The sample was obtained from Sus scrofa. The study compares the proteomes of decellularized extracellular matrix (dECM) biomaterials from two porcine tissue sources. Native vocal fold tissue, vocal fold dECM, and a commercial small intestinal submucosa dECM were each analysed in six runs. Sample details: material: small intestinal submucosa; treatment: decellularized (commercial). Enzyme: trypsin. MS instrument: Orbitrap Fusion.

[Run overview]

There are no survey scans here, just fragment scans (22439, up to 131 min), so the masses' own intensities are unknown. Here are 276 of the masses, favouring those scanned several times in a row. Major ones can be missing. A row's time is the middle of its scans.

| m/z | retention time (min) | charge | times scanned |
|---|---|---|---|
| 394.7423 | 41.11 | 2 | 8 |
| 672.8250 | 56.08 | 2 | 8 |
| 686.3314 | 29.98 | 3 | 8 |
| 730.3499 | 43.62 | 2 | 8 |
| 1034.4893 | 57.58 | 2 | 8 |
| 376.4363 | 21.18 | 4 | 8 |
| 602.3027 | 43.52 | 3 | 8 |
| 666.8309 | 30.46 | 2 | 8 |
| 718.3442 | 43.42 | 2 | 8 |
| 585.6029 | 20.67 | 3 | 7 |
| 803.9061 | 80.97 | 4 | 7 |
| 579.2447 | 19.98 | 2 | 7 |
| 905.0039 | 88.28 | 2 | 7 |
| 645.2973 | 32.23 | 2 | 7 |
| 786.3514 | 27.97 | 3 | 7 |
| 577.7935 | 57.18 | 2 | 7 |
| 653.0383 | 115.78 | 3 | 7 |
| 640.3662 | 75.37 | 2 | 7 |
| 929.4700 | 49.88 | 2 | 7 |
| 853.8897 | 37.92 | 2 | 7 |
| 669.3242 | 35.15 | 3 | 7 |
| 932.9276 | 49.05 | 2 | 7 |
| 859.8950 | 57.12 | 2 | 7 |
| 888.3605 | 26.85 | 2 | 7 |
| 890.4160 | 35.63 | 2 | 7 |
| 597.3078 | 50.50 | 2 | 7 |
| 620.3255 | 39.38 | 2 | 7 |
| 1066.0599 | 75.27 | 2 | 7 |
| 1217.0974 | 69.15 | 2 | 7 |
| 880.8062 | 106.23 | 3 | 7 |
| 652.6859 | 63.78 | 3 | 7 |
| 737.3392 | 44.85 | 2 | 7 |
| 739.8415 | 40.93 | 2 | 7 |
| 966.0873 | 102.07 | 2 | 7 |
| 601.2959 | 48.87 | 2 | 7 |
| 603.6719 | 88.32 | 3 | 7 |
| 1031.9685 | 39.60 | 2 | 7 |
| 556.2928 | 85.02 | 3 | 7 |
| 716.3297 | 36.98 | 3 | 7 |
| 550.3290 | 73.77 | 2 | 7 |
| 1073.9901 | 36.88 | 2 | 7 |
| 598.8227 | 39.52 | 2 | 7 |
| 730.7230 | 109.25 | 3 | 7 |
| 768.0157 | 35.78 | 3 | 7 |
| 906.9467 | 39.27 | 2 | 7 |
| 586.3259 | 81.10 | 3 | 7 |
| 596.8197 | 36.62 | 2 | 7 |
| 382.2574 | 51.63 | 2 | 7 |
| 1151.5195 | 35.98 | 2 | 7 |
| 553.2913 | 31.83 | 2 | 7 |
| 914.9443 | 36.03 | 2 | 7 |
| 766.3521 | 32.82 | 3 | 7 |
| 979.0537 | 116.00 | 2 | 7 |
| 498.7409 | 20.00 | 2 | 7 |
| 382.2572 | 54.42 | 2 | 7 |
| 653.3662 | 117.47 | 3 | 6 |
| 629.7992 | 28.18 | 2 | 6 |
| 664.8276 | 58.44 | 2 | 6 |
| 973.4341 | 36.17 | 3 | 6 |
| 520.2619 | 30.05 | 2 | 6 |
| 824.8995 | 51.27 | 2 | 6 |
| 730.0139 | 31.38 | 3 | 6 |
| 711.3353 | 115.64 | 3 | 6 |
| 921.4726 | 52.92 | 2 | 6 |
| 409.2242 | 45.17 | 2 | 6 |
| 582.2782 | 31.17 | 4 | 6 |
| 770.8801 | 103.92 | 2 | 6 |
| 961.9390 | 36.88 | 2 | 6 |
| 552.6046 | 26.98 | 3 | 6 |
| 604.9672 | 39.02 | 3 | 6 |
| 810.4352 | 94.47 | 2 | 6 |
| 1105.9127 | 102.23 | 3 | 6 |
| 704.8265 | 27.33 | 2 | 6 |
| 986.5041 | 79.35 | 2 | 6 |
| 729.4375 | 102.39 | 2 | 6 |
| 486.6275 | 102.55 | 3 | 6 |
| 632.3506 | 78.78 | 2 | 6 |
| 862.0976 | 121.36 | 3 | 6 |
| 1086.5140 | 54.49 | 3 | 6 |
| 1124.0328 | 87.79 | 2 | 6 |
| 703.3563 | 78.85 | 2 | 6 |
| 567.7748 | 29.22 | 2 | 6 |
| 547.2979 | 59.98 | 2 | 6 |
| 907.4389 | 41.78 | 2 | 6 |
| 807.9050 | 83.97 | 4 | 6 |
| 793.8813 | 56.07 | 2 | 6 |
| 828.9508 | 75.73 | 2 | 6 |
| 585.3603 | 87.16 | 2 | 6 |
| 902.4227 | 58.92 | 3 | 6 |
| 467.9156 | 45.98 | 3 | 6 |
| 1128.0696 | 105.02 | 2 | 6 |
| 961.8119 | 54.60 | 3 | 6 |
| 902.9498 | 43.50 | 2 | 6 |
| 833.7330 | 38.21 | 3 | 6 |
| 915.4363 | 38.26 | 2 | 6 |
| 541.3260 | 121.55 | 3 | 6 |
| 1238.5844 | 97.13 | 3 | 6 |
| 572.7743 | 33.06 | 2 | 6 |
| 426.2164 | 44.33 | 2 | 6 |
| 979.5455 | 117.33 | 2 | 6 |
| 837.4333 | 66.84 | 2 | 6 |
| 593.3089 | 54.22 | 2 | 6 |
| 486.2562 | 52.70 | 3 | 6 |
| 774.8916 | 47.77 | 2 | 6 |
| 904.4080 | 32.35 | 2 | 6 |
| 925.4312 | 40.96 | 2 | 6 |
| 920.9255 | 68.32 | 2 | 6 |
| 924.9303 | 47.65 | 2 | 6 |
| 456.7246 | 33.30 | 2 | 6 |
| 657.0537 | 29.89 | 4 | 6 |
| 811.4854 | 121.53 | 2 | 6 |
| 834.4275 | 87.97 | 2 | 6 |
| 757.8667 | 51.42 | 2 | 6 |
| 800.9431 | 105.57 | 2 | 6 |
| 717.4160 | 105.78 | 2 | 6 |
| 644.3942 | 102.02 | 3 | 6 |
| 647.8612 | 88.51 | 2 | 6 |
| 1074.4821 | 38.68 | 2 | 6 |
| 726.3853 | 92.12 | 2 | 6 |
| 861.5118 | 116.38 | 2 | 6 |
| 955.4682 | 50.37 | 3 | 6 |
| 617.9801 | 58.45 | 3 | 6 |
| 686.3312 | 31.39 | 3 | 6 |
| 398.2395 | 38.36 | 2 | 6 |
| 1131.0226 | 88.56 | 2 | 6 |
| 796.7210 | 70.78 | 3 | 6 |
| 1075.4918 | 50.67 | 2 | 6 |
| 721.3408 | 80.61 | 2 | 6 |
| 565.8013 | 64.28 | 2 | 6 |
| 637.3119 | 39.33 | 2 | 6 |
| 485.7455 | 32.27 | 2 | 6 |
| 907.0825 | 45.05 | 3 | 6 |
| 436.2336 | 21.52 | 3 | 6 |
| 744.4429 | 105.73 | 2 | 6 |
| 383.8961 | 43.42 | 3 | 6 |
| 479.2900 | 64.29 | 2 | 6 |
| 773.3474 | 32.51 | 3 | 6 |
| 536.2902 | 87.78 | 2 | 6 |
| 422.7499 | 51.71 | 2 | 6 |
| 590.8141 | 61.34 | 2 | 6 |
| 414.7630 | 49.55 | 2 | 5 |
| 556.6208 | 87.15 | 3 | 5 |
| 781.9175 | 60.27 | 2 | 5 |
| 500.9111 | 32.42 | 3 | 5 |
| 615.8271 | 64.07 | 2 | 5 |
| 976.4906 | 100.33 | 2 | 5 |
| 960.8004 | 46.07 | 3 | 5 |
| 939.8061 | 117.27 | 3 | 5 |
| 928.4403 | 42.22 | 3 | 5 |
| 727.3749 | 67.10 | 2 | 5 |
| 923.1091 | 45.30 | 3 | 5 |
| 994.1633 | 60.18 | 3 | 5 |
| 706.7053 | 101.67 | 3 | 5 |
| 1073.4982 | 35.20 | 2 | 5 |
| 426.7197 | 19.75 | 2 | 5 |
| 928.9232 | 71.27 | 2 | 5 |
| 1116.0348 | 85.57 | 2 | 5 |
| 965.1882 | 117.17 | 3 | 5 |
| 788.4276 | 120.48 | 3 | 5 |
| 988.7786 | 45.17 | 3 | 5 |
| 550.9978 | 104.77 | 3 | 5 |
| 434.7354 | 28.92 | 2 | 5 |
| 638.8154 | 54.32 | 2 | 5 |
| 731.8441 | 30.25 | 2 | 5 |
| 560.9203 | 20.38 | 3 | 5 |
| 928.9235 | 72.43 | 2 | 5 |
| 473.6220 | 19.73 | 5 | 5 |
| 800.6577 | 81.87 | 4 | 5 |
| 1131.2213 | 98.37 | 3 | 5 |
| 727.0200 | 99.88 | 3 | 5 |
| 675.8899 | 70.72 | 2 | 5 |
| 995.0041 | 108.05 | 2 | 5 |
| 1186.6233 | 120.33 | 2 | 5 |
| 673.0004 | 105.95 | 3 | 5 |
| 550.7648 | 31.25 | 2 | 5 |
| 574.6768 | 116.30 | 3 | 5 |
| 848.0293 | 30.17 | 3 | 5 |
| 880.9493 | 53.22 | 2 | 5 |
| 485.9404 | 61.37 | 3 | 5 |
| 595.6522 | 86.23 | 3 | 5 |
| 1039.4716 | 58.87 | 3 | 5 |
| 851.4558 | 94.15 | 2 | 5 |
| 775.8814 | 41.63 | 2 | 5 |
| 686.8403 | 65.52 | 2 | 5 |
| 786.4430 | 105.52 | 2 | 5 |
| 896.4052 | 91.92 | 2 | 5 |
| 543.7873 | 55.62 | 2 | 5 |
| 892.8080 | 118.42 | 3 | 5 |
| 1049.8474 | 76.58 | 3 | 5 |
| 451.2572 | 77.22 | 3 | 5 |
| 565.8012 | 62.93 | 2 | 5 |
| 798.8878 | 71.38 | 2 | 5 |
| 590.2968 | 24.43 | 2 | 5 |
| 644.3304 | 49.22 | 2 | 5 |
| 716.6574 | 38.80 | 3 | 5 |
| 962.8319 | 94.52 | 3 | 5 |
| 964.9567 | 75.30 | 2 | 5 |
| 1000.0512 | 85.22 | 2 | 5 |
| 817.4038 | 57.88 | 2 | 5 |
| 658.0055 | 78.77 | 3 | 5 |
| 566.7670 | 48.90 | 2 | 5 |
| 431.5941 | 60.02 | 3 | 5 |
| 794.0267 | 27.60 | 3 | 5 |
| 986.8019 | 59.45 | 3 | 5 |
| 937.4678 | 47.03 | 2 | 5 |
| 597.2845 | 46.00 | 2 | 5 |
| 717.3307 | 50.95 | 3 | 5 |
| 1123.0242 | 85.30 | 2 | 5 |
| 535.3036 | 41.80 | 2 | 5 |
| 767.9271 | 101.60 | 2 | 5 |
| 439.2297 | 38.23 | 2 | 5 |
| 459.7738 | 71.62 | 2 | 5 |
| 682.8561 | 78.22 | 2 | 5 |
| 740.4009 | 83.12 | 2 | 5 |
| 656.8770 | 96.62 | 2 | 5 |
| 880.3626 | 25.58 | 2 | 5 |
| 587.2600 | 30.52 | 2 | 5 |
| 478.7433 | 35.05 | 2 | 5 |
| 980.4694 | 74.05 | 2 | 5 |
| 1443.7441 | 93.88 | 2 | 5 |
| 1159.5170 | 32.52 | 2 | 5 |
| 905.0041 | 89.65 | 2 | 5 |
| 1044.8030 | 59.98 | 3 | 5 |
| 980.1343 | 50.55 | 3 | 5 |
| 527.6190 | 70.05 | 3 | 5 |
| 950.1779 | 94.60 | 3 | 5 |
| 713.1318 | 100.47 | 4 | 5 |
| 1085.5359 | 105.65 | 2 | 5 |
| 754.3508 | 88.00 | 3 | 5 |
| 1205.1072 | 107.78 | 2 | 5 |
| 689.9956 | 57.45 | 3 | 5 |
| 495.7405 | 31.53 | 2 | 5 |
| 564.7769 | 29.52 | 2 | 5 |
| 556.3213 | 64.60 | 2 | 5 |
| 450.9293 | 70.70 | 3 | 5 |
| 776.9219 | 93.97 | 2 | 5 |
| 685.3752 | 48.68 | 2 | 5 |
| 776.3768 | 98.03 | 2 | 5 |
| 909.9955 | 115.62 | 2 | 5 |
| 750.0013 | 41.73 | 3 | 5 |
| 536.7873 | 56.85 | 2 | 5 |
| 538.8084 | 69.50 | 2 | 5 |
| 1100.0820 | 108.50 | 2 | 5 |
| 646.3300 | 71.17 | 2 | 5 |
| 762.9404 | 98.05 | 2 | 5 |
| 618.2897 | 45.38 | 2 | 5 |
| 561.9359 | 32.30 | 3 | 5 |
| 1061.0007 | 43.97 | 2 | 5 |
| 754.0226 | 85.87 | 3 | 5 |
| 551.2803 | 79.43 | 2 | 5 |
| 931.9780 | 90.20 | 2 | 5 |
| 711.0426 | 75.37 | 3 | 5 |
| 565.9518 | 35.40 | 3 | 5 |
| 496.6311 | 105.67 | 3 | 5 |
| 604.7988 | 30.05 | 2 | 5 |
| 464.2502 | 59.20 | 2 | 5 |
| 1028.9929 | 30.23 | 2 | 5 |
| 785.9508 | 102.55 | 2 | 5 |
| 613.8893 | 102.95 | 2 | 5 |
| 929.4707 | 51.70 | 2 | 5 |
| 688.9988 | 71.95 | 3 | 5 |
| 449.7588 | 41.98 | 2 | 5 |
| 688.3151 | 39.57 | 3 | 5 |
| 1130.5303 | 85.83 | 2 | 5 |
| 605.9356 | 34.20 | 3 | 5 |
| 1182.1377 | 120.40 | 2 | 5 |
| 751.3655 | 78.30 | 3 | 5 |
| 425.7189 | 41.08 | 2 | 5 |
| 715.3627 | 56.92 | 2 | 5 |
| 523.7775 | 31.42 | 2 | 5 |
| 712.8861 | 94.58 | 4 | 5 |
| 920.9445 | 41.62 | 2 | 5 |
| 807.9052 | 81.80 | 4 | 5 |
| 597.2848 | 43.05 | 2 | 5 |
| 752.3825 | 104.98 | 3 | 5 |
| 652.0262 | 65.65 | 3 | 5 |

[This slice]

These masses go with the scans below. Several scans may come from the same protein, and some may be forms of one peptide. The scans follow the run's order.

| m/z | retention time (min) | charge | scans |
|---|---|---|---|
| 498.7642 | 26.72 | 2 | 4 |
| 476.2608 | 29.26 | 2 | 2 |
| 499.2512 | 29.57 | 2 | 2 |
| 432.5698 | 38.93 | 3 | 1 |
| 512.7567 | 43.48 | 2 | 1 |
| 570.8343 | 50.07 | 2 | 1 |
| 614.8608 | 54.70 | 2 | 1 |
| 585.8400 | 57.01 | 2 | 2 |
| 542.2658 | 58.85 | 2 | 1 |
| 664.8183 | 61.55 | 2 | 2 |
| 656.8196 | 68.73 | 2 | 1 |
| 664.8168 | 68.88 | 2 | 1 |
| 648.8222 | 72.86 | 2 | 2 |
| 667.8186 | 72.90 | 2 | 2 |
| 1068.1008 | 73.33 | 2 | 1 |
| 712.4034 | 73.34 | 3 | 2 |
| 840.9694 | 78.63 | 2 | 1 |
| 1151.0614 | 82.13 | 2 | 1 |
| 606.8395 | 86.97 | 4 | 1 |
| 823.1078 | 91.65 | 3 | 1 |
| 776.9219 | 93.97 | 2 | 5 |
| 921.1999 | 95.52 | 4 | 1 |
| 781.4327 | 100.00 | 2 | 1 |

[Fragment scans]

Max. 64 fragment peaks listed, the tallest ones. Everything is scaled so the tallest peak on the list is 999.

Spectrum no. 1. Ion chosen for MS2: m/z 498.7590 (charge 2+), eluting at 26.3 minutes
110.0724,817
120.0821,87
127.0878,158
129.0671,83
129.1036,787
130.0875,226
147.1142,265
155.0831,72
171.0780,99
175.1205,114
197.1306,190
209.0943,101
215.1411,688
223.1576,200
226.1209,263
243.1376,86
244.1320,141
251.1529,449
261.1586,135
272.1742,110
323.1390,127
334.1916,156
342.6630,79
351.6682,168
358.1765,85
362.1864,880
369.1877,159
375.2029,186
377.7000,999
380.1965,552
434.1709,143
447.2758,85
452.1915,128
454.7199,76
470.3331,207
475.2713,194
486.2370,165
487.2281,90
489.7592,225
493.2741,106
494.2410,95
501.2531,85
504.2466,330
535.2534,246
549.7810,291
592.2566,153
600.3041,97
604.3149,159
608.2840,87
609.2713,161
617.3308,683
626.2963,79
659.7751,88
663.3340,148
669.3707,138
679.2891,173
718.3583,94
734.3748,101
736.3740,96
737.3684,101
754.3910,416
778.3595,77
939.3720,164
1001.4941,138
Identified fragments:
y1	147.1142
y2	261.1586
y3	375.2029
y4	504.2466
y5	617.3308
y6	754.3910
y6 2+	377.7000
b2	243.1376
b3	380.1965
b6	736.3740
y1-H2O	129.1036
y1-NH3	130.0875
y2-NH3	244.1320
y3-NH3	358.1765
y4-H2O	486.2370
y5-NH3	600.3041
y6-NH3	737.3684
y6-NH3 2+	369.1877
b3-H2O	362.1864
b4-H2O	475.2713
b5-H2O	604.3149
b6-H2O	718.3583
a2	215.1411
prec-H2O 2+	489.7592
int IH-CO	223.1576
int IH	251.1529
int HLEN	494.2410
immonium H	110.0724
Possible sequences:
#1 EIHLENNK: 99%
Protein: Asporin (ASPN, A0A8D1VZA0)

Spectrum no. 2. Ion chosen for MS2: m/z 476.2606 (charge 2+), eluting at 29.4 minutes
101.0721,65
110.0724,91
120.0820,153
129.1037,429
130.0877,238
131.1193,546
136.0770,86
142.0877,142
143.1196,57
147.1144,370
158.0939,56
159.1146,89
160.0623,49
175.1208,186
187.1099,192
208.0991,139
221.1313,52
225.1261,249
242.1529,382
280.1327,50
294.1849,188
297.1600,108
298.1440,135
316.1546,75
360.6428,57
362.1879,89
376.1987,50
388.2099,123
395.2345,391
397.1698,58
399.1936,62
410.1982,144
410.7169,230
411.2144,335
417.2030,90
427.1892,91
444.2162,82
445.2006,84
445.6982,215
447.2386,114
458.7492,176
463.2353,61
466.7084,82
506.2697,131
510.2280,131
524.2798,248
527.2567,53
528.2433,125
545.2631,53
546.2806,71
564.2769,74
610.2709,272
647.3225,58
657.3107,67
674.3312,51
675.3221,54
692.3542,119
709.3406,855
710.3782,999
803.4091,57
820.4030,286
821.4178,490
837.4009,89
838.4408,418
Identified fragments:
y1	147.1144
y2	294.1849
y3	395.2345
y4	524.2798
y5	710.3782
y6	838.4408
b2	242.1529
y1-H2O	129.1037
y1-NH3	130.0877
y4-H2O	506.2697
y6-NH3	821.4178
y6-H2O 2+	410.7169
y6-NH3 2+	411.2144
b2-NH3	225.1261
int K(cm)E-H2O	298.1440
int K(cm)E	316.1546
int K(cm)ET-H2O	399.1936
int K(cm)ET	417.2030
int QK(cm)E	444.2162
int QK(cm)ET	545.2631
int K(cm)ETF	564.2769
immonium Q	101.0721
immonium F	120.0820
Possible sequences:
#1 IQK(cm)ETFK: 75%
Protein: Asporin (ASPN, A0A8D1VZA0), if the peptide is right

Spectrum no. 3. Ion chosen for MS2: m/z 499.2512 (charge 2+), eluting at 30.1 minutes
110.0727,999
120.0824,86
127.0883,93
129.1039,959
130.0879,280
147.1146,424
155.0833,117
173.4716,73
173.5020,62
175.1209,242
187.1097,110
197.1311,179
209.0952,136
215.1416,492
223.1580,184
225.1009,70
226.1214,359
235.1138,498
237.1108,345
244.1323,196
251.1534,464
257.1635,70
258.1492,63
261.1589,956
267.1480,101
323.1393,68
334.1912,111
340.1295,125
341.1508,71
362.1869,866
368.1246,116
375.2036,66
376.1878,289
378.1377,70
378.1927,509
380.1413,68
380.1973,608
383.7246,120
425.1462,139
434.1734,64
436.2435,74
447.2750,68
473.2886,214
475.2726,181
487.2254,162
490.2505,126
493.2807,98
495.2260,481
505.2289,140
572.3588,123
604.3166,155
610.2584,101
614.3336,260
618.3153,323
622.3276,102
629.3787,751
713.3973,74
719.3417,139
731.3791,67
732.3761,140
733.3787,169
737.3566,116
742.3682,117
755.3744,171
Relative to scan 1, this peptide measures about 0.98 Da heavier. Recurring here: that scan's b3, y1 and y2. Moved by the same mass: that scan's b6 to 737.3566, y3 to 376.1878, y4 to 505.2289, y5 to 618.3153, y6 to 755.3744.
Identified fragments:
y1	147.1146
y2	261.1589
y3	376.1878
y4	505.2289
y5	618.3153
y6	755.3744
y6 2+	378.1927
b3	380.1973
b4	493.2807
b5	622.3276
b6	737.3566
y1-H2O	129.1039
y1-NH3	130.0879
y2-NH3	244.1323
y4-H2O	487.2254
b3-H2O	362.1869
b4-H2O	475.2726
b5-H2O	604.3166
b6-H2O	719.3417
a2	215.1416
prec-H2O 2+	490.2505
int IH-CO	223.1580
int IH	251.1534
int HLEN(deam)	495.2260
immonium H	110.0727
Possible sequences:
#1 EIHLEN(deam)NK: 99%
Protein: Asporin (ASPN, A0A8D1VZA0)

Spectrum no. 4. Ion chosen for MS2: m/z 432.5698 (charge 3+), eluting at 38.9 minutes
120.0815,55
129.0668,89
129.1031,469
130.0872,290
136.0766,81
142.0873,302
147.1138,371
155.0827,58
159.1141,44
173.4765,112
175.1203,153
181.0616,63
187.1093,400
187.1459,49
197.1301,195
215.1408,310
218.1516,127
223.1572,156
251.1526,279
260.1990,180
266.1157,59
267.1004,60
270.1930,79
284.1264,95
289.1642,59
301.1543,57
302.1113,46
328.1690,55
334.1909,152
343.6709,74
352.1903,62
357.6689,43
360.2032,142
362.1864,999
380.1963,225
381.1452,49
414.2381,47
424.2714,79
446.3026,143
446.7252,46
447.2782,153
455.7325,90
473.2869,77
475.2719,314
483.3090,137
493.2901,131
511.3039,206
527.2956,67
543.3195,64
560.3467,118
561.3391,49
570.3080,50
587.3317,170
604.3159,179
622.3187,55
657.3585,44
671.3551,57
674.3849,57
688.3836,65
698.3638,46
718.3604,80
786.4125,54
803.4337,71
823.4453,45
Against scan 1, the neutral mass is about 299.18 Da heavier. The peaks in common include scan 1's b3 and y1. Moved by the same mass, divided by the ion's charge: that scan's y2 to 560.3467 (y4 here), y3 to 674.3849 (y5 here), y4 to 803.4337 (y6 here), y6 2+ to 527.2956 (y8 2+ here).
Identified fragments:
y1	147.1138
y2	260.1990
y3	446.3026
y4	560.3467
y5	674.3849
y6	803.4337
y8 2+	527.2956
b3	380.1963
b4	493.2901
b5	622.3187
y1-H2O	129.1031
y1-NH3	130.0872
y4-NH3	543.3195
y5-NH3	657.3585
y6-NH3	786.4125
b3-H2O	362.1864
b4-H2O	475.2719
b5-H2O	604.3159
b6-H2O	718.3604
a2	215.1408
int IH-CO	223.1572
int IH	251.1526
int NK(cm)	301.1543
int NK(cm)L	414.2381
Possible sequences:
#1 EIHLENNK(cm)LK: 75%
Protein: Asporin (ASPN, A0A8D1VZA0), if the peptide is right

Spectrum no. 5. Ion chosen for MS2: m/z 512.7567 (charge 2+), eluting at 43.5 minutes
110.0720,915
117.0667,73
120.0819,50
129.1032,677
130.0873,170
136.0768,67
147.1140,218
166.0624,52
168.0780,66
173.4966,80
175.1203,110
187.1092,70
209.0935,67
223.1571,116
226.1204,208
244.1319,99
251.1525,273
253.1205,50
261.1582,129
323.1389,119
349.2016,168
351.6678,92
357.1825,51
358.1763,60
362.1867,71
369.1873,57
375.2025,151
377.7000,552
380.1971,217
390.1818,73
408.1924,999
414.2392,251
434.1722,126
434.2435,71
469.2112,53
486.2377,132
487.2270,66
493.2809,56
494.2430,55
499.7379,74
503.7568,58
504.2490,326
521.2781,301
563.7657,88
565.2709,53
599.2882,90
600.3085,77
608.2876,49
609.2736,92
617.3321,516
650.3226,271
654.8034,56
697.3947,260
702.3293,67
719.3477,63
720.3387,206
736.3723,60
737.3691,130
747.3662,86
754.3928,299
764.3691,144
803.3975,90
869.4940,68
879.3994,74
Compared with scan 1, the neutral mass is about 28.00 Da heavier. Recurring here: scan 1's y1, y2, y3, y4, y5, y6 and y6 2+. Moved by the same mass: that scan's b3 to 408.1924, b6 to 764.3691.
Identified fragments:
y1	147.1140
y2	261.1582
y3	375.2025
y4	504.2490
y5	617.3321
y6	754.3928
y6 2+	377.7000
y7 2+	434.2435
b3	408.1924
b4	521.2781
b5	650.3226
b6	764.3691
y1-H2O	129.1032
y1-NH3	130.0873
y2-NH3	244.1319
y3-NH3	358.1763
y4-H2O	486.2377
y5-NH3	600.3085
y6-NH3	737.3691
y6-NH3 2+	369.1873
b2-H2O	253.1205
b3-H2O	390.1818
a3	380.1971
a4	493.2809
a6	736.3723
prec-H2O 2+	503.7568
int IH-CO	223.1571
int IH	251.1525
int LEN	357.1825
int HLEN	494.2430
immonium H	110.0720
Possible sequences:
#1 (fo)-EIHLENNK: 90%
Protein: Asporin (ASPN, A0A8D1VZA0)

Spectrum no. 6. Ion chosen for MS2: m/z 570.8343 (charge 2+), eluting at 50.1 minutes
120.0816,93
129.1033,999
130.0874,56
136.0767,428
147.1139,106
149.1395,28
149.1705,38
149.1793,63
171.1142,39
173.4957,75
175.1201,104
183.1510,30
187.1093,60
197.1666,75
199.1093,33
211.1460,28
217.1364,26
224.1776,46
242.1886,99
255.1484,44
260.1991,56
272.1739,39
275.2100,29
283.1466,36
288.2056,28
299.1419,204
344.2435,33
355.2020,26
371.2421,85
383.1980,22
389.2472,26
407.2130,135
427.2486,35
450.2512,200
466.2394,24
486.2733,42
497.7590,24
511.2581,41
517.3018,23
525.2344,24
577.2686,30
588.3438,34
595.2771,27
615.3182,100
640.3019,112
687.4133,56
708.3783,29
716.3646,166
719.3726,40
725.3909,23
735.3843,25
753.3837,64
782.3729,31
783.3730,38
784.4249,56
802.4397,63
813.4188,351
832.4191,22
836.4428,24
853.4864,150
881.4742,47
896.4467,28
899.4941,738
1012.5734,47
Identified fragments:
y1	147.1139
y2	260.1991
y3	389.2472
y4	517.3018
y6	687.4133
y7	802.4397
y8	899.4941
y8 2+	450.2512
y9	1012.5734
b2	242.1886
b8	881.4742
y1-H2O	129.1033
y1-NH3	130.0874
y7-H2O	784.4249
b2-H2O	224.1776
a8	853.4864
int IPS(fo)G	383.1980
int PS(fo)GLQ	511.2581
int PS(fo)GLQE	640.3019
Possible sequences:
#1 KIPS(fo)GLQELK: 90%
Protein: Asporin (ASPN, A0A8D1VZA0)

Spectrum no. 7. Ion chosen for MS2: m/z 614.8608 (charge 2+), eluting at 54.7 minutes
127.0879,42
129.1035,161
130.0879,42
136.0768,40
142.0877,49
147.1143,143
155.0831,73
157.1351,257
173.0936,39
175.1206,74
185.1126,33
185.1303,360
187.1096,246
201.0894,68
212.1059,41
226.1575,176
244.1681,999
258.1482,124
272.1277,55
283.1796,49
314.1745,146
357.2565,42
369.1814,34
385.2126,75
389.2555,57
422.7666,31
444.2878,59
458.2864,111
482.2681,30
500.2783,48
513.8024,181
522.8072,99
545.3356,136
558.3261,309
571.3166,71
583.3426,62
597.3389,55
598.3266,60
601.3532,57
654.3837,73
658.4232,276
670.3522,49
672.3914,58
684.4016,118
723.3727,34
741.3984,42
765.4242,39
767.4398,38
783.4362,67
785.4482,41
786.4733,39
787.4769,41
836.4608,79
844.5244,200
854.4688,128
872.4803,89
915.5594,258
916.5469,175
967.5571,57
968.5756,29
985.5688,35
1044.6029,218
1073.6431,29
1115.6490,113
Identified fragments:
y1	147.1143
y2	244.1681
y3	357.2565
y4	444.2878
y5	545.3356
y6	658.4232
y7	844.5244
y7 2+	422.7666
y8	915.5594
y8 2+	458.2864
y9	1044.6029
y9 2+	522.8072
y10	1115.6490
y10 2+	558.3261
b2	185.1303
b3	314.1745
b4	385.2126
b5	571.3166
b6	684.4016
b7	785.4482
b8	872.4803
b9	985.5688
y1-H2O	129.1035
y1-NH3	130.0879
y2-H2O	226.1575
y9-H2O 2+	513.8024
b7-H2O	767.4398
b8-H2O	854.4688
b9-H2O	967.5571
a2	157.1351
int AE-CO	173.0936
int AE	201.0894
int AK(cm)	258.1482
int AEA	272.1277
int EAK(cm)L	500.2783
Possible sequences:
#1 IAEAK(cm)LTSIPK: 75%
Protein: Asporin (ASPN, A0A8D1VZA0), if the peptide is right

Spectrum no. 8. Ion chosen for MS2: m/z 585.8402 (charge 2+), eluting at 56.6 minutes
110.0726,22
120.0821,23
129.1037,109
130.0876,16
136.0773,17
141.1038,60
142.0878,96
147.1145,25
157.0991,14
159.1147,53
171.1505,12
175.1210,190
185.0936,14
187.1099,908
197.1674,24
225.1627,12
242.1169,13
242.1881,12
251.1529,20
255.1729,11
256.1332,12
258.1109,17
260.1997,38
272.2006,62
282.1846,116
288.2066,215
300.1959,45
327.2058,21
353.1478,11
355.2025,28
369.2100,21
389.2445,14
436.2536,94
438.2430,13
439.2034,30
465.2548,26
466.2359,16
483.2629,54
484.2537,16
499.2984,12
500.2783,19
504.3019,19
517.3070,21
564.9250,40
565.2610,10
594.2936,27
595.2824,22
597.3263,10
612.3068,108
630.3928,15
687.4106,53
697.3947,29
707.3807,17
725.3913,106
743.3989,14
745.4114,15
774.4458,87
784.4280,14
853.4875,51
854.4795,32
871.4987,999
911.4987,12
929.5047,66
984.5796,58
Against scan 6, this peptide measures about 30.01 Da heavier. Recurring here: that scan's y1, y2, y3, y4 and y6. Shifted by that mass: that scan's b8 to 911.4987.
Identified fragments:
y1	147.1145
y2	260.1997
y3	389.2445
y4	517.3070
y5	630.3928
y6	687.4106
y7	774.4458
y8	871.4987
y8 2+	436.2536
y9	984.5796
b2	300.1959
b8	911.4987
y1-H2O	129.1037
y1-NH3	130.0876
y2-H2O	242.1881
y4-H2O	499.2984
y4-NH3	500.2783
y8-H2O	853.4875
y8-NH3	854.4795
b2-H2O	282.1846
a1	159.1147
a2	272.2006
int PS-CO	157.0991
int PS	185.0936
int PSG	242.1169
int QE	258.1109
int IPSG	355.2025
int PSGLQ	483.2629
int PSGLQE	612.3068
Possible sequences:
#1 K(cm)IPSGLQELK: 75%
Protein: Asporin (ASPN, A0A8D1VZA0), if the peptide is right

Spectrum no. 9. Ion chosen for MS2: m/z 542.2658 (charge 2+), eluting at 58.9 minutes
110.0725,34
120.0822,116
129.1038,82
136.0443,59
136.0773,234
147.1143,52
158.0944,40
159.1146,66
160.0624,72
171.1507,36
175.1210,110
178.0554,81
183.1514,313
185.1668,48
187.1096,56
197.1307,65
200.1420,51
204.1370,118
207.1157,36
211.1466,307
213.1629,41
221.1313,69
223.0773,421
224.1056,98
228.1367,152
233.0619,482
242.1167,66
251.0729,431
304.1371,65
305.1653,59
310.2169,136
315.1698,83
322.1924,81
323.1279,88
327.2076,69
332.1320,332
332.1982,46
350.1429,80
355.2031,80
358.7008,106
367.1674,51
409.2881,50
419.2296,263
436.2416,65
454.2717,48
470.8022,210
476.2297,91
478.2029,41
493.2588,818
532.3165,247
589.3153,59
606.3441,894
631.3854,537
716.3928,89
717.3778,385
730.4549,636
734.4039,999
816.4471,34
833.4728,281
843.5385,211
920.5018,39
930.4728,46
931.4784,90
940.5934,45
Identified fragments:
y1	175.1210
y2	322.1924
y4	493.2588
y5	606.3441
y6	734.4039
y7	833.4728
y8	920.5018
b2	251.0729
b3	350.1429
b4	478.2029
y1-NH3	158.0944
y2-NH3	305.1653
y4-NH3	476.2297
y5-NH3	589.3153
y6-NH3	717.3778
y7-NH3	816.4471
b2-H2O	233.0619
b3-H2O	332.1320
a1	136.0443
a2	223.0773
int SV-CO	159.1146
int SV	187.1096
int VQ-CO	200.1420
int VQ	228.1367
int SVQ	315.1698
immonium F	120.0822
Possible sequences:
#1 M(diox)SVQLGNFR: 90%
Protein: Asporin (ASPN, A0A8D1VZA0)

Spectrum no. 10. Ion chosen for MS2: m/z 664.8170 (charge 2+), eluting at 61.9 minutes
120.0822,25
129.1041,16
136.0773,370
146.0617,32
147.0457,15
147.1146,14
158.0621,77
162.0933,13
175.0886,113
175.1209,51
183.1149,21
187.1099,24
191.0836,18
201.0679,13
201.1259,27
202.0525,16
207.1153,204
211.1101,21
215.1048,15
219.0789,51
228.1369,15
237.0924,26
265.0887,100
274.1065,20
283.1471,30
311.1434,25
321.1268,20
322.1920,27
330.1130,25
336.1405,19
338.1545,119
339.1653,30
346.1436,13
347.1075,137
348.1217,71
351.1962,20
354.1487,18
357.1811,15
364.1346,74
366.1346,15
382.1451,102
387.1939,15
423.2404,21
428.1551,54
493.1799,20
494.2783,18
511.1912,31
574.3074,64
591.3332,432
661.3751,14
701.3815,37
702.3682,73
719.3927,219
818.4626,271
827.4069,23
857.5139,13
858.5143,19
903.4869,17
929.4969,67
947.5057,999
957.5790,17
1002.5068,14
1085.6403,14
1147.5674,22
Identified fragments:
y1	175.1209
y2	322.1920
y3	423.2404
y4	494.2783
y5	591.3332
y6	719.3927
y7	818.4626
y8	947.5057
b2	382.1451
b3	511.1912
y5-NH3	574.3074
y6-H2O	701.3815
y6-NH3	702.3682
y6-H2O 2+	351.1962
y8-H2O	929.4969
y9-H2O	1147.5674
b2-H2O	364.1346
b3-H2O	493.1799
a2	354.1487
int VQ	228.1369
int W(diox)E-H2O	330.1130
int W(diox)E	348.1217
int EVQ	357.1811
immonium F	120.0822
immonium Y	136.0773
Possible sequences:
#1 YW(diox)EVQPATFR: 90%
Protein: Asporin (ASPN, A0A8D1VZA0)

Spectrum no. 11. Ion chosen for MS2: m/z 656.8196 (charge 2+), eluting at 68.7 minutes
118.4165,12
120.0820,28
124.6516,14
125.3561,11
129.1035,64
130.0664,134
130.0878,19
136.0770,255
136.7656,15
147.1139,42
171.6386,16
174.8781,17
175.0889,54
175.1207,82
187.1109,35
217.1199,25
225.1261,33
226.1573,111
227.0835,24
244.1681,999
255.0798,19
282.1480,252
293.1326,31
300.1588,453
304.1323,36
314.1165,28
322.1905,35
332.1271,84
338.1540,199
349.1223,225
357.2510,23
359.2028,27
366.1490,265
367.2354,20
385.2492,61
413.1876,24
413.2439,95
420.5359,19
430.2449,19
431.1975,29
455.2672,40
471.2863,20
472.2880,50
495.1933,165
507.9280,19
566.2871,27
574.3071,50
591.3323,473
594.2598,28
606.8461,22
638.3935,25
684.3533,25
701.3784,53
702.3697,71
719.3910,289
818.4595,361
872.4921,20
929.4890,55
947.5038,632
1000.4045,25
Against scan 10, this peptide measures about 15.99 Da lighter. The peaks in common include scan 10's y1, y2, y5, y6, y7 and y8. Shifted by that mass: scan 10's b2 to 366.1490, b3 to 495.1933.
Identified fragments:
y1	175.1207
y2	322.1905
y5	591.3323
y6	719.3910
y7	818.4595
y8	947.5038
b2	366.1490
b3	495.1933
b4	594.2598
y5-NH3	574.3071
y6-H2O	701.3784
y6-NH3	702.3697
y8-H2O	929.4890
y9-H2O 2+	566.2871
a2	338.1540
int W(ox)E-CO	304.1323
int W(ox)E-H2O	314.1165
int W(ox)E	332.1271
int W(ox)EV-H2O	413.1876
int W(ox)EV	431.1975
immonium F	120.0820
immonium Y	136.0770
Possible sequences:
#1 YW(ox)EVQPATFR: 75%
Protein: Asporin (ASPN, A0A8D1VZA0), if the peptide is right

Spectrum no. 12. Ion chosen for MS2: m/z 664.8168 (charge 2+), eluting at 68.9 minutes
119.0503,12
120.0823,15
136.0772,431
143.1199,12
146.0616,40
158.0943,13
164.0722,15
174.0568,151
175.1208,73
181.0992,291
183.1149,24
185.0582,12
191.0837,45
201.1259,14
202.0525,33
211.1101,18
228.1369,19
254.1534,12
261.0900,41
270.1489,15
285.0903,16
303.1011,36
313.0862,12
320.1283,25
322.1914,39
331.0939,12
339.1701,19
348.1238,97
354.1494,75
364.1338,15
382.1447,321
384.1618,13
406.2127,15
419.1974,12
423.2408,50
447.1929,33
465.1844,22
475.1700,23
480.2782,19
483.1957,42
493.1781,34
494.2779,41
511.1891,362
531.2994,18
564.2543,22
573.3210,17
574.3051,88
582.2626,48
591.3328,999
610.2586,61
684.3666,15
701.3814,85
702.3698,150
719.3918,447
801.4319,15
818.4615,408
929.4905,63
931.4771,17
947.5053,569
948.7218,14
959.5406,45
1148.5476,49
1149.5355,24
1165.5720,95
Same precursor as scan 10, but 7 min later. Recurring here: that scan's y1, y2, y3, y4, y5, y6, y7 and y8.
Identified fragments:
y1	175.1208
y2	322.1914
y3	423.2408
y4	494.2779
y5	591.3328
y6	719.3918
y7	818.4615
y8	947.5053
y9	1165.5720
b2	382.1447
b3	511.1891
b4	610.2586
y1-NH3	158.0943
y3-NH3	406.2127
y5-H2O	573.3210
y5-NH3	574.3051
y6-H2O	701.3814
y6-NH3	702.3698
y7-NH3	801.4319
y8-H2O	929.4905
y9-NH3	1148.5476
b2-H2O	364.1338
b3-H2O	493.1781
a2	354.1494
a3	483.1957
a4	582.2626
int VQ	228.1369
int PAT	270.1489
int W(diox)E-CO	320.1283
int W(diox)E	348.1238
int W(diox)EV	447.1929
immonium F	120.0823
immonium Y	136.0772
Possible sequences:
#1 YW(diox)EVQPATFR: 90%
Protein: Asporin (ASPN, A0A8D1VZA0)

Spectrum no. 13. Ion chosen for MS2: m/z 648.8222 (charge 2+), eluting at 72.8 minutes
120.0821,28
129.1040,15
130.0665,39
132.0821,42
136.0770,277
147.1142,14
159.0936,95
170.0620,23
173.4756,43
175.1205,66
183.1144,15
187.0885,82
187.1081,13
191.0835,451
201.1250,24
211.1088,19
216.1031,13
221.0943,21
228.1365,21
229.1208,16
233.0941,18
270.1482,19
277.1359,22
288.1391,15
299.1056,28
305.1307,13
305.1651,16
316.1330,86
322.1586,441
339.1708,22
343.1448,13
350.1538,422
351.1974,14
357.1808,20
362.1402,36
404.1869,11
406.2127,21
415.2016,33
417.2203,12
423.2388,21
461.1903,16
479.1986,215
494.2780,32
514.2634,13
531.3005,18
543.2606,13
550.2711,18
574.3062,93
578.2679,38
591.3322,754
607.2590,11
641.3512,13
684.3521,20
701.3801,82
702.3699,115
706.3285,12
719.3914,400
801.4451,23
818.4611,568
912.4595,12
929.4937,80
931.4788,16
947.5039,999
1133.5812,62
Relative to scan 12, this peptide measures about 31.99 Da lighter. Recurring here: scan 12's y1, y3, y4, y5, y6, y7 and y8. Shifted by that mass: scan 12's b2 to 350.1538, b3 to 479.1986, b4 to 578.2679, y9 to 1133.5812.
Identified fragments:
y1	175.1205
y3	423.2388
y4	494.2780
y5	591.3322
y6	719.3914
y7	818.4611
y8	947.5039
y9	1133.5812
b2	350.1538
b3	479.1986
b4	578.2679
b5	706.3285
y2-NH3	305.1651
y3-NH3	406.2127
y5-NH3	574.3062
y6-H2O	701.3801
y6-NH3	702.3699
y6-H2O 2+	351.1974
y8-H2O	929.4937
b3-H2O	461.1903
a2	322.1586
a4	550.2711
int EV-CO	201.1250
int EV-H2O	211.1088
int VQ	228.1365
int EV	229.1208
int PAT	270.1482
int WE-CO	288.1391
int WE	316.1330
int EVQ-H2O	339.1708
int EVQ	357.1808
int WEV	415.2016
int PATF	417.2203
int WEVQ	543.2606
immonium F	120.0821
immonium Y	136.0770
immonium W	159.0936
Possible sequences:
#1 YWEVQPATFR: 99%
Protein: Asporin (ASPN, A0A8D1VZA0)

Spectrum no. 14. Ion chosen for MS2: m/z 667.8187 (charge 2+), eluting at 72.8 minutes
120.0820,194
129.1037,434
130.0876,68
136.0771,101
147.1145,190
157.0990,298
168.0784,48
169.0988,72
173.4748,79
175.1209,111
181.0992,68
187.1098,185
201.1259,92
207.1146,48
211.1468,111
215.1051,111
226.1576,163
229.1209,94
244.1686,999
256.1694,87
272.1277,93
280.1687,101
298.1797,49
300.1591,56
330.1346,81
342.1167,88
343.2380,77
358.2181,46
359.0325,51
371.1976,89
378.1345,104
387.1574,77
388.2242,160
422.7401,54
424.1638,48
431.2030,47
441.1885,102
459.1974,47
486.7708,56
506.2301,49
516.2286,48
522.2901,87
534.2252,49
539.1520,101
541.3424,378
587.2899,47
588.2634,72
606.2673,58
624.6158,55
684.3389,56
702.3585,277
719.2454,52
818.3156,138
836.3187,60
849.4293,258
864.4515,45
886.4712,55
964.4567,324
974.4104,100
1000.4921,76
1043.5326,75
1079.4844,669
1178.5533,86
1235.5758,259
Identified fragments:
y1	147.1145
y2	244.1686
y3	343.2380
y5	541.3424
y6	702.3585
y7	849.4293
y8	964.4567
y9	1079.4844
y10	1178.5533
y11	1235.5758
b2	157.0990
b3	256.1694
b4	371.1976
y1-NH3	130.0876
y2-H2O	226.1576
b9-H2O	974.4104
a2	129.1037
int VN(deam)-CO	187.1098
int TV	201.1259
int VN(deam)	215.1051
int GVN(deam)	272.1277
int PTV-H2O	280.1687
int PTV	298.1797
int VN(deam)D	330.1346
int N(deam)DF	378.1345
int GVN(deam)D	387.1574
int C(cm)PTV	459.1974
int N(deam)DFC(cm)	539.1520
immonium F	120.0820
Possible sequences:
#1 VGVN(deam)DFC(cm)PTVPK: 99%
Protein: Asporin (ASPN, A0A8D1VZA0)

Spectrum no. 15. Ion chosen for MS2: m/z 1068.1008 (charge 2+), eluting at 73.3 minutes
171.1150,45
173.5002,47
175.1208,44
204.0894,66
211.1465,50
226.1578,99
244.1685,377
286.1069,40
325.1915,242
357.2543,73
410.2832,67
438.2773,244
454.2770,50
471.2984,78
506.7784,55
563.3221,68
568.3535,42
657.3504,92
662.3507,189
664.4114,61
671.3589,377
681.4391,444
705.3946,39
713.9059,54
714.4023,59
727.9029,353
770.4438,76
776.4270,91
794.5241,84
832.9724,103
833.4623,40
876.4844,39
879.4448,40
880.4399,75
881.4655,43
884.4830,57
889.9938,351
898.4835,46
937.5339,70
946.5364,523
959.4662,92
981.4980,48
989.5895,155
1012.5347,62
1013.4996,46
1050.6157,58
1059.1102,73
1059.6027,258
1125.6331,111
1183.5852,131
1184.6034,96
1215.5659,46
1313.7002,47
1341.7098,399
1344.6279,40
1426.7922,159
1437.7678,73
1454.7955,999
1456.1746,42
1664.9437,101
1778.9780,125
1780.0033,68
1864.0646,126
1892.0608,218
Identified fragments:
y2	244.1685
y3	357.2543
y4	471.2984
y6	681.4391
y7	794.5241
b6	770.4438
b7	884.4830
b9	1125.6331
b9 2+	563.3221
b11	1341.7098
b11 2+	671.3589
b12	1454.7955
b12 2+	727.9029
b13 2+	776.4270
b14	1664.9437
b14 2+	832.9724
b15	1778.9780
b15 2+	889.9938
b16	1892.0608
b16 2+	946.5364
y2-H2O	226.1578
y4-NH3	454.2770
y6-NH3	664.4114
b11-H2O 2+	662.3507
b12-NH3	1437.7678
b16-H2O 2+	937.5339
a12	1426.7922
a16	1864.0646
prec-H2O 2+	1059.1102
prec-NH3 2+	1059.6027
int IP	211.1465
int PLN	325.1915
int IPLN	438.2773
Possible sequences:
#1 RLYLSHNQLSEIPLNLPK: 99%
Protein: Asporin (ASPN, A0A8D1VZA0)

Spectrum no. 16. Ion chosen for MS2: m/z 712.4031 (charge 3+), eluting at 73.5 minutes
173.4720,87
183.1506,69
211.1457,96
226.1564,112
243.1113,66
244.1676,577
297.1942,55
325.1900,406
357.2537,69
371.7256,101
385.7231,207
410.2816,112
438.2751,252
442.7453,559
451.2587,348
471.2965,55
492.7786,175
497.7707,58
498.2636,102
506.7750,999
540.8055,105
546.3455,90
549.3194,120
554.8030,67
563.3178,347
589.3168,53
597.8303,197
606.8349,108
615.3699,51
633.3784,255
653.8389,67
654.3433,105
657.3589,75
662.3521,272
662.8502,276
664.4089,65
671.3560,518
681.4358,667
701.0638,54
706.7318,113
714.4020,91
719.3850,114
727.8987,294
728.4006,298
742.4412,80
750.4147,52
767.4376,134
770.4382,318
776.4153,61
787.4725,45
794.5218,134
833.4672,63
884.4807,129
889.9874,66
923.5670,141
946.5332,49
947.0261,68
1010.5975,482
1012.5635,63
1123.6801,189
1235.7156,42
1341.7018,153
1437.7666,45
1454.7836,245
Same neutral mass as scan 15, in a different charge state and at about the same time. Shared peaks include scan 15's b12 2+, b15 2+, b16 2+, y2, y3, y4, y6 and y7.
Identified fragments:
y2	244.1676
y3	357.2537
y4	471.2965
y6	681.4358
y7	794.5218
y8	923.5670
y9	1010.5975
y10	1123.6801
b4	546.3455
b5	633.3784
b6	770.4382
b6 2+	385.7231
b7	884.4807
b7 2+	442.7453
b8 2+	506.7750
b9 2+	563.3178
b10 2+	606.8349
b11	1341.7018
b11 2+	671.3560
b12	1454.7836
b12 2+	727.8987
b15 2+	889.9874
b16 2+	946.5332
y2-H2O	226.1564
y6-NH3	664.4089
b5-H2O	615.3699
b8-H2O 2+	497.7707
b8-NH3 2+	498.2636
b9-NH3 2+	554.8030
b10-H2O 2+	597.8303
b11-H2O 2+	662.3521
b12-NH3	1437.7666
b12-NH3 2+	719.3850
a6	742.4412
prec-NH3 3+	706.7318
int IP-CO	183.1506
int IP	211.1457
int NQ	243.1113
int PLN	325.1900
int IPLN	438.2751
b11-H2O 2+ 13C	662.8502
b12 2+ 13C	728.4006
Possible sequences:
#1 RLYLSHNQLSEIPLNLPK: 99%
Protein: Asporin (ASPN, A0A8D1VZA0)

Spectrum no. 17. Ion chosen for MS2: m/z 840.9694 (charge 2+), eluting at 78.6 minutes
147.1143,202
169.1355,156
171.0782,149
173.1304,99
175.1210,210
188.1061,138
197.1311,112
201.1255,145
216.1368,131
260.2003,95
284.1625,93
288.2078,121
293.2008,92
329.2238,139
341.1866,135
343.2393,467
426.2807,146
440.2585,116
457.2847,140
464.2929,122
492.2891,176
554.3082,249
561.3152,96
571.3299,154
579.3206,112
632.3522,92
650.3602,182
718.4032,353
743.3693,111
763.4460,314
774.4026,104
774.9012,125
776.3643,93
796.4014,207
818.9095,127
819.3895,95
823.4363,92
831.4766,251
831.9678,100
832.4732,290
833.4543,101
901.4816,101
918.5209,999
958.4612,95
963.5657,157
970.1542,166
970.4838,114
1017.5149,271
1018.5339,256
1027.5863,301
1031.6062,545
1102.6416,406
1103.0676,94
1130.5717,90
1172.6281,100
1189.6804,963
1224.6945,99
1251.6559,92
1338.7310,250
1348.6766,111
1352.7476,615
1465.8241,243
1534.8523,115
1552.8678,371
Identified fragments:
y1	147.1143
y3	343.2393
y4	457.2847
y5	571.3299
y6	718.4032
y7	831.4766
y8	918.5209
y9	1031.6062
y10	1102.6416
y11	1189.6804
y12	1352.7476
y13	1465.8241
y14	1552.8678
b2	216.1368
b3	329.2238
b4	492.2891
b5	579.3206
b6	650.3602
b7	763.4460
b9	963.5657
b11	1224.6945
b12	1338.7310
b14	1534.8523
y4-NH3	440.2585
y5-NH3	554.3082
y8-NH3	901.4816
b5-H2O	561.3152
b6-H2O	632.3522
b8-NH3	833.4543
a4	464.2929
prec-H2O 2+	831.9678
prec-NH3 2+	832.4732
int PV-CO	169.1355
int SL-CO	173.1304
int PV	197.1311
int SL	201.1255
Possible sequences:
#1 KSLYSAISLFNNPVK: 99%
Protein: Asporin (ASPN, A0A8D1VZA0)

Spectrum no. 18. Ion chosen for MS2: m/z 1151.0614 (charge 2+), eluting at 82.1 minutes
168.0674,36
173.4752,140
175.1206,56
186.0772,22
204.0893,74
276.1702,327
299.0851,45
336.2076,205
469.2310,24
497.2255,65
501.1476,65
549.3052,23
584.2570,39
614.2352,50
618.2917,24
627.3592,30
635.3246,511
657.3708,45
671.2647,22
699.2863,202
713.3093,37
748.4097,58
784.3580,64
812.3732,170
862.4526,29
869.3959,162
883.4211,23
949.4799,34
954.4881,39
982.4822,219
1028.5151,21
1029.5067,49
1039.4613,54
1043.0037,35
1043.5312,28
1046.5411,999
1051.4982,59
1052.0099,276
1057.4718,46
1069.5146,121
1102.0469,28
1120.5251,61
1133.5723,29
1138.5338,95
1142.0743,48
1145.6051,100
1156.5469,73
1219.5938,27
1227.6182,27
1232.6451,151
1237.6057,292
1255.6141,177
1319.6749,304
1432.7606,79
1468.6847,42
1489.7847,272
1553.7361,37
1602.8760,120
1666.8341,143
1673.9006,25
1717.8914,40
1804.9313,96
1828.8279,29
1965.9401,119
Identified fragments:
y1	175.1206
y2	276.1702
y5	635.3246
y6	748.4097
y7	862.4526
y8	949.4799
y9	1046.5411
y10	1145.6051
y11	1232.6451
y12	1319.6749
y13	1432.7606
y14	1489.7847
y15	1602.8760
y16	1717.8914
y17	1804.9313
y18	1965.9401
y19 2+	1052.0099
b3	336.2076
b4	497.2255
b5	584.2570
b6	699.2863
b7	812.3732
b8	869.3959
b9	982.4822
b10	1069.5146
b11	1156.5469
b12	1255.6141
b15	1553.7361
b16	1666.8341
y5-NH3	618.2917
y9-NH3	1029.5067
y19-H2O 2+	1043.0037
b10-H2O	1051.4982
b11-H2O	1138.5338
b12-H2O	1237.6057
a4	469.2310
a9	954.4881
a12	1227.6182
prec-H2O 2+	1142.0743
int HC(cm)	299.0851
int HC(cm)SD	501.1476
Possible sequences:
#1 VVHC(cm)SDLGLSSVPSNIPFDTR: 99%
Protein: Asporin (ASPN, A0A8D1VZA0)

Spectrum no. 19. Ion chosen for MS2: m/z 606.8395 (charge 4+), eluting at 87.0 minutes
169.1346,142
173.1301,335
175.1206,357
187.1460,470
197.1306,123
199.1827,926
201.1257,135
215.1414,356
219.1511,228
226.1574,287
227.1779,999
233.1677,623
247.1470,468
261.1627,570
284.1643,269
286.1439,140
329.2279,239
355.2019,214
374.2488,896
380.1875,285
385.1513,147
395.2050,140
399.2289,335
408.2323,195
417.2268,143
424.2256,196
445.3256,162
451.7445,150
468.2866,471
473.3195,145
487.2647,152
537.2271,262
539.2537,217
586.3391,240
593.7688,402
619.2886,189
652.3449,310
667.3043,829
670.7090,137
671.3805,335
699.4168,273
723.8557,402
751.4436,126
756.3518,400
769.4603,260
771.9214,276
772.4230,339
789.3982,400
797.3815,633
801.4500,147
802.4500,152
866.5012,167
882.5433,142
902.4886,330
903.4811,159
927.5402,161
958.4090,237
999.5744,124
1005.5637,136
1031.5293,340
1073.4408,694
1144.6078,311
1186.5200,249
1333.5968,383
Identified fragments:
y2	261.1627
y3	424.2256
y4	539.2537
y5	652.3449
y6	789.3982
y6 2+	395.2050
y7	902.4886
y7 2+	451.7445
y8	1031.5293
y9	1144.6078
y13 2+	771.9214
y17 2+	1005.5637
y17 3+	670.7090
b2	215.1414
b7	769.4603
b8	882.5433
b2-H2O	197.1306
b3-H2O	284.1643
b7-H2O	751.4436
a2	187.1460
int PST	286.1439
int PKE	355.2019
int TSIP	399.2289
int IPKE	468.2866
y13 2+ 13C	772.4230
Possible sequences:
#1 LTSIPKELPSTLLELHLDYNK: 99%
Protein: Asporin (ASPN, A0A8D1VZA0)

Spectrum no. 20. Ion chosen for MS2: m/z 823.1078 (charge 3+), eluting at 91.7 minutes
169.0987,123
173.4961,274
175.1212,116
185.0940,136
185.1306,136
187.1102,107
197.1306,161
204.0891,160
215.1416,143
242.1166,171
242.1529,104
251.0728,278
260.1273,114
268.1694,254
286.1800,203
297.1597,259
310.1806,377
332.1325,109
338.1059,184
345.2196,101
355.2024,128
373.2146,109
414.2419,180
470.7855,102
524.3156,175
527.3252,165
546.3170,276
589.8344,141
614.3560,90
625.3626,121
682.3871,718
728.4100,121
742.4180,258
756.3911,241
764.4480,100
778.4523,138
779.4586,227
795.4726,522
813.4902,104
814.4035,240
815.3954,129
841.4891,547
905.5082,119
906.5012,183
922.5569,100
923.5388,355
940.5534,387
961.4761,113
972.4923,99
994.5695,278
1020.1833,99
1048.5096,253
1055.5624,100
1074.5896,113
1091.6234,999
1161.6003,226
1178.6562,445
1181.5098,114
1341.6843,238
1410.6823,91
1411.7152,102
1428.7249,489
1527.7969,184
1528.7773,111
Identified fragments:
y2	310.1806
y4	524.3156
y5	625.3626
y6	682.3871
y7	795.4726
y8	923.5388
y9	994.5695
y10	1091.6234
y10 2+	546.3170
y11	1178.6562
y11 2+	589.8344
y12	1341.6843
y13	1428.7249
y14	1527.7969
b2	215.1416
b3	286.1800
b5	527.3252
b6	614.3560
b8	742.4180
b9	841.4891
b10	940.5534
y7-NH3	778.4523
y8-NH3	906.5012
y10-NH3	1074.5896
b2-H2O	197.1306
b3-H2O	268.1694
b10-H2O	922.5569
a9	813.4902
int PA	169.0987
int SP	185.0940
int AL	185.1306
int VS	187.1102
int GTT-H2O	242.1166
int LQ	242.1529
int SM(diox)	251.0728
int GTT	260.1273
int PAQ	297.1597
int SM(diox)S	338.1059
int LGTT	373.2146
int TALQ	414.2419
Possible sequences:
#1 ITALQSAGVVVSM(diox)SPAQLGTTIYK: 90%
Protein: Succinate--CoA ligase [ADP/GDP-forming] subunit alpha, mitochondrial (SUCLG1, O19069)

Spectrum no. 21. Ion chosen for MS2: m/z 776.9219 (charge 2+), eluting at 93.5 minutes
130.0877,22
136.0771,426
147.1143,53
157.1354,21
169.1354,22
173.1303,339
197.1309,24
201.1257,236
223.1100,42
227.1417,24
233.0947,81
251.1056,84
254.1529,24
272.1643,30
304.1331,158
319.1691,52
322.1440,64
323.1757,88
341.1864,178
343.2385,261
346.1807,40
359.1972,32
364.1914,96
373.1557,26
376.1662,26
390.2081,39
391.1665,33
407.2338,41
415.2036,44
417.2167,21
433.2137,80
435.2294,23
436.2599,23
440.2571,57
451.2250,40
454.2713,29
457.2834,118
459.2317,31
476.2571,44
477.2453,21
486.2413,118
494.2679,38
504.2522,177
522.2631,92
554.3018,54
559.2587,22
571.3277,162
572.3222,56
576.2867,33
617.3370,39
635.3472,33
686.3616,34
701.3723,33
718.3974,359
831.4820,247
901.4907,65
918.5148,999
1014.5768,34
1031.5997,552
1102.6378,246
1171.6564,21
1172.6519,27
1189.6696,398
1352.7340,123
Relative to scan 17, the neutral mass is about 128.09 Da lighter. Shared peaks include that scan's y5, y6, y7, y8, y9, y10, y11 and y12. Moved by the same mass: that scan's b3 to 201.1257 (b2 here), b4 to 364.1914 (b3 here), b5 to 451.2250 (b4 here), b6 to 522.2631 (b5 here), b7 to 635.3472 (b6 here).
Identified fragments:
y1	147.1143
y3	343.2385
y4	457.2834
y5	571.3277
y6	718.3974
y7	831.4820
y8	918.5148
y9	1031.5997
y10	1102.6378
y11	1189.6696
y12	1352.7340
b2	201.1257
b3	364.1914
b4	451.2250
b5	522.2631
b6	635.3472
y1-NH3	130.0877
y4-NH3	440.2571
y5-NH3	554.3018
y6-NH3	701.3723
y8-NH3	901.4907
y9-NH3	1014.5768
y11-H2O	1171.6564
y11-NH3	1172.6519
b3-H2O	346.1807
b4-H2O	433.2137
b5-H2O	504.2522
b6-H2O	617.3370
a2	173.1303
a5	494.2679
int PV-CO	169.1354
int PV	197.1309
int YS-CO	223.1100
int YS-H2O	233.0947
int YS	251.1056
int SAI-H2O	254.1529
int SAI	272.1643
int YSA-H2O	304.1331
int YSA	322.1440
int SAIS	359.1972
int FNN	376.1662
int LYSA	435.2294
immonium Y	136.0771
Possible sequences:
#1 SLYSAISLFNNPVK: 99%
Protein: Asporin (ASPN, A0A8D1VZA0)

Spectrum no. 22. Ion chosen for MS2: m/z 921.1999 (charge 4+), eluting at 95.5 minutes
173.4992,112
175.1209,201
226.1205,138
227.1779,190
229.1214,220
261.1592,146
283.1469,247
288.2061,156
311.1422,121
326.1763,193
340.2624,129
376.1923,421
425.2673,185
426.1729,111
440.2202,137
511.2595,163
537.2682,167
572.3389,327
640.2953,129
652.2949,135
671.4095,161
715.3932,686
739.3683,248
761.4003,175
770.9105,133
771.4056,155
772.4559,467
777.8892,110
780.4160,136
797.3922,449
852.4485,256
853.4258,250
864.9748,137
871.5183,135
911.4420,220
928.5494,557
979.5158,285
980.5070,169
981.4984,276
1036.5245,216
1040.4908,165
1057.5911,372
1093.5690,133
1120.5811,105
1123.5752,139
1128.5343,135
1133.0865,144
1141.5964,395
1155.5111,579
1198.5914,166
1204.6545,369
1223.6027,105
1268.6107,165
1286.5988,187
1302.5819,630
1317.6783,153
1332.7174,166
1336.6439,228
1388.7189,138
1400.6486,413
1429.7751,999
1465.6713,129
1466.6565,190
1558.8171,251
Identified fragments:
y1	175.1209
y2	288.2061
y3	425.2673
y4	572.3389
y5	671.4095
y6	772.4559
y7	871.5183
y8	928.5494
y9	1057.5911
y10	1204.6545
y12	1332.7174
y13	1429.7751
y13 2+	715.3932
y14	1558.8171
y16 2+	864.9748
y19 2+	1036.5245
y21 2+	1141.5964
y21 3+	761.4003
b6	640.2953
b7	739.3683
b8	852.4485
b9	981.4984
b10	1128.5343
b12	1286.5988
b13	1400.6486
y14-H2O 2+	770.9105
y14-NH3 2+	771.4056
y21-NH3 2+	1133.0865
b13-CH4SO	1336.6439
b15-NH3 2+	797.3922
int PGA	226.1205
int PLD	326.1763
int NPLD	440.2202
Possible sequences:
#1 GM(ox)NALHVLEM(ox)SANPLDNNGIEPGAFEGVTVFHIR: 99%
Protein: Asporin (ASPN, A0A8D1VZA0)
Likely also present: IDFYFDENPYFENK, charge 2, m/z 920.91; its peaks: b2 229.1214, y2 261.1592, b3 376.1923, y7 911.4420, y9 1155.5111, y10 1302.5819

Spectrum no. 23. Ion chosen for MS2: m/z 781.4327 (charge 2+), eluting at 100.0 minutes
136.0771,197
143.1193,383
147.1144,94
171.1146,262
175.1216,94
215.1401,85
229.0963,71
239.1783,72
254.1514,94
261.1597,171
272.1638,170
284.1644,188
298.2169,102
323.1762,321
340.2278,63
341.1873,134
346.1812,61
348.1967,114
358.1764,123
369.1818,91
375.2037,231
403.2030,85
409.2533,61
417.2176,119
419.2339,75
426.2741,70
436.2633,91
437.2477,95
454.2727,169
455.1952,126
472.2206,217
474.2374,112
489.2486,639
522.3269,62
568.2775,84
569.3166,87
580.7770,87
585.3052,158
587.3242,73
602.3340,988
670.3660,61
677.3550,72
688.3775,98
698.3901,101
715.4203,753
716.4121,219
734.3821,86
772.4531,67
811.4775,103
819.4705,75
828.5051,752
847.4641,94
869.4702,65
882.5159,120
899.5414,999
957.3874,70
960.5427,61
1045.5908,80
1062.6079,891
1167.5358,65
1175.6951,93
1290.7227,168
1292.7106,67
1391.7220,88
Identified fragments:
y1	147.1144
y2	261.1597
y3	375.2037
y4	489.2486
y5	602.3340
y6	715.4203
y7	828.5051
y8	899.5414
y9	1062.6079
y10	1175.6951
y11	1290.7227
b2	171.1146
b3	272.1638
b7	734.3821
b8	847.4641
y3-NH3	358.1764
y4-NH3	472.2206
y5-NH3	585.3052
y6-NH3	698.3901
y7-NH3	811.4775
y8-NH3	882.5159
y9-NH3	1045.5908
b3-H2O	254.1514
b4-H2O	369.1818
a2	143.1193
a8	819.4705
int LT	215.1401
int NN	229.0963
int ALI	298.2169
int LYA	348.1967
immonium Y	136.0771
Possible sequences:
#1 GLTS(fo)LYALILNNNK: 90%
Protein: Asporin (ASPN, A0A8D1VZA0)

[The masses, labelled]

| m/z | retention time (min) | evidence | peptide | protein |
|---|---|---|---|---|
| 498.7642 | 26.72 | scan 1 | EIHLENNK | ASPN |
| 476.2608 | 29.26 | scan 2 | IQK(cm)ETFK (uncertain) | ASPN, if the peptide is right |
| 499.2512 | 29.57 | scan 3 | EIHLEN(deam)NK | ASPN |
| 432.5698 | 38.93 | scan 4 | EIHLENNK(cm)LK (uncertain) | ASPN, if the peptide is right |
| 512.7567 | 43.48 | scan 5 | (fo)-EIHLENNK | ASPN |
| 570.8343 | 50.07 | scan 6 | KIPS(fo)GLQELK | ASPN |
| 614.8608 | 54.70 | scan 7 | IAEAK(cm)LTSIPK (uncertain) | ASPN, if the peptide is right |
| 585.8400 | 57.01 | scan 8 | K(cm)IPSGLQELK (uncertain) | ASPN, if the peptide is right |
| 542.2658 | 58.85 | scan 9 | M(diox)SVQLGNFR | ASPN |
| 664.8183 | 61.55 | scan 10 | YW(diox)EVQPATFR | ASPN |
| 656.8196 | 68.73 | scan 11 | YW(ox)EVQPATFR (uncertain) | ASPN, if the peptide is right |
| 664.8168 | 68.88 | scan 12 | YW(diox)EVQPATFR | ASPN |
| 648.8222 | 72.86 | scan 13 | YWEVQPATFR | ASPN |
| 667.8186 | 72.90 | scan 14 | VGVN(deam)DFC(cm)PTVPK | ASPN |
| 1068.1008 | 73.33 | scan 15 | RLYLSHNQLSEIPLNLPK | ASPN |
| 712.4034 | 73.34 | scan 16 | RLYLSHNQLSEIPLNLPK | ASPN |
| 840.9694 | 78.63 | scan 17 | KSLYSAISLFNNPVK | ASPN |
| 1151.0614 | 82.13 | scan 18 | VVHC(cm)SDLGLSSVPSNIPFDTR | ASPN |
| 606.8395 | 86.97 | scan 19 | LTSIPKELPSTLLELHLDYNK | ASPN |
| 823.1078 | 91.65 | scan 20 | ITALQSAGVVVSM(diox)SPAQLGTTIYK | SUCLG1 |
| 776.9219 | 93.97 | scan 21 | SLYSAISLFNNPVK | ASPN |
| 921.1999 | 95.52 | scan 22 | GM(ox)NALHVLEM(ox)SANPLDNNGIEPGAFEGVTVFHIR | ASPN |
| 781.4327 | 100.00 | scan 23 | GLTS(fo)LYALILNNNK | ASPN |

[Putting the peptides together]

- Scans 1, 3, 5, 6, 9, 10, 12, 13, 14, 15, 16, 17, 18, 19, 21, 22 and 23: 12 peptides of Asporin (ASPN, A0A8D1VZA0). These scans cover residues 75-95, 114-127, 144-161, 183-216, 222-242, 283-290, 293-302, 317-328, 331-355 and 361-369 of its 370 residues. Scans 2, 4, 7, 8 and 11 may belong here too.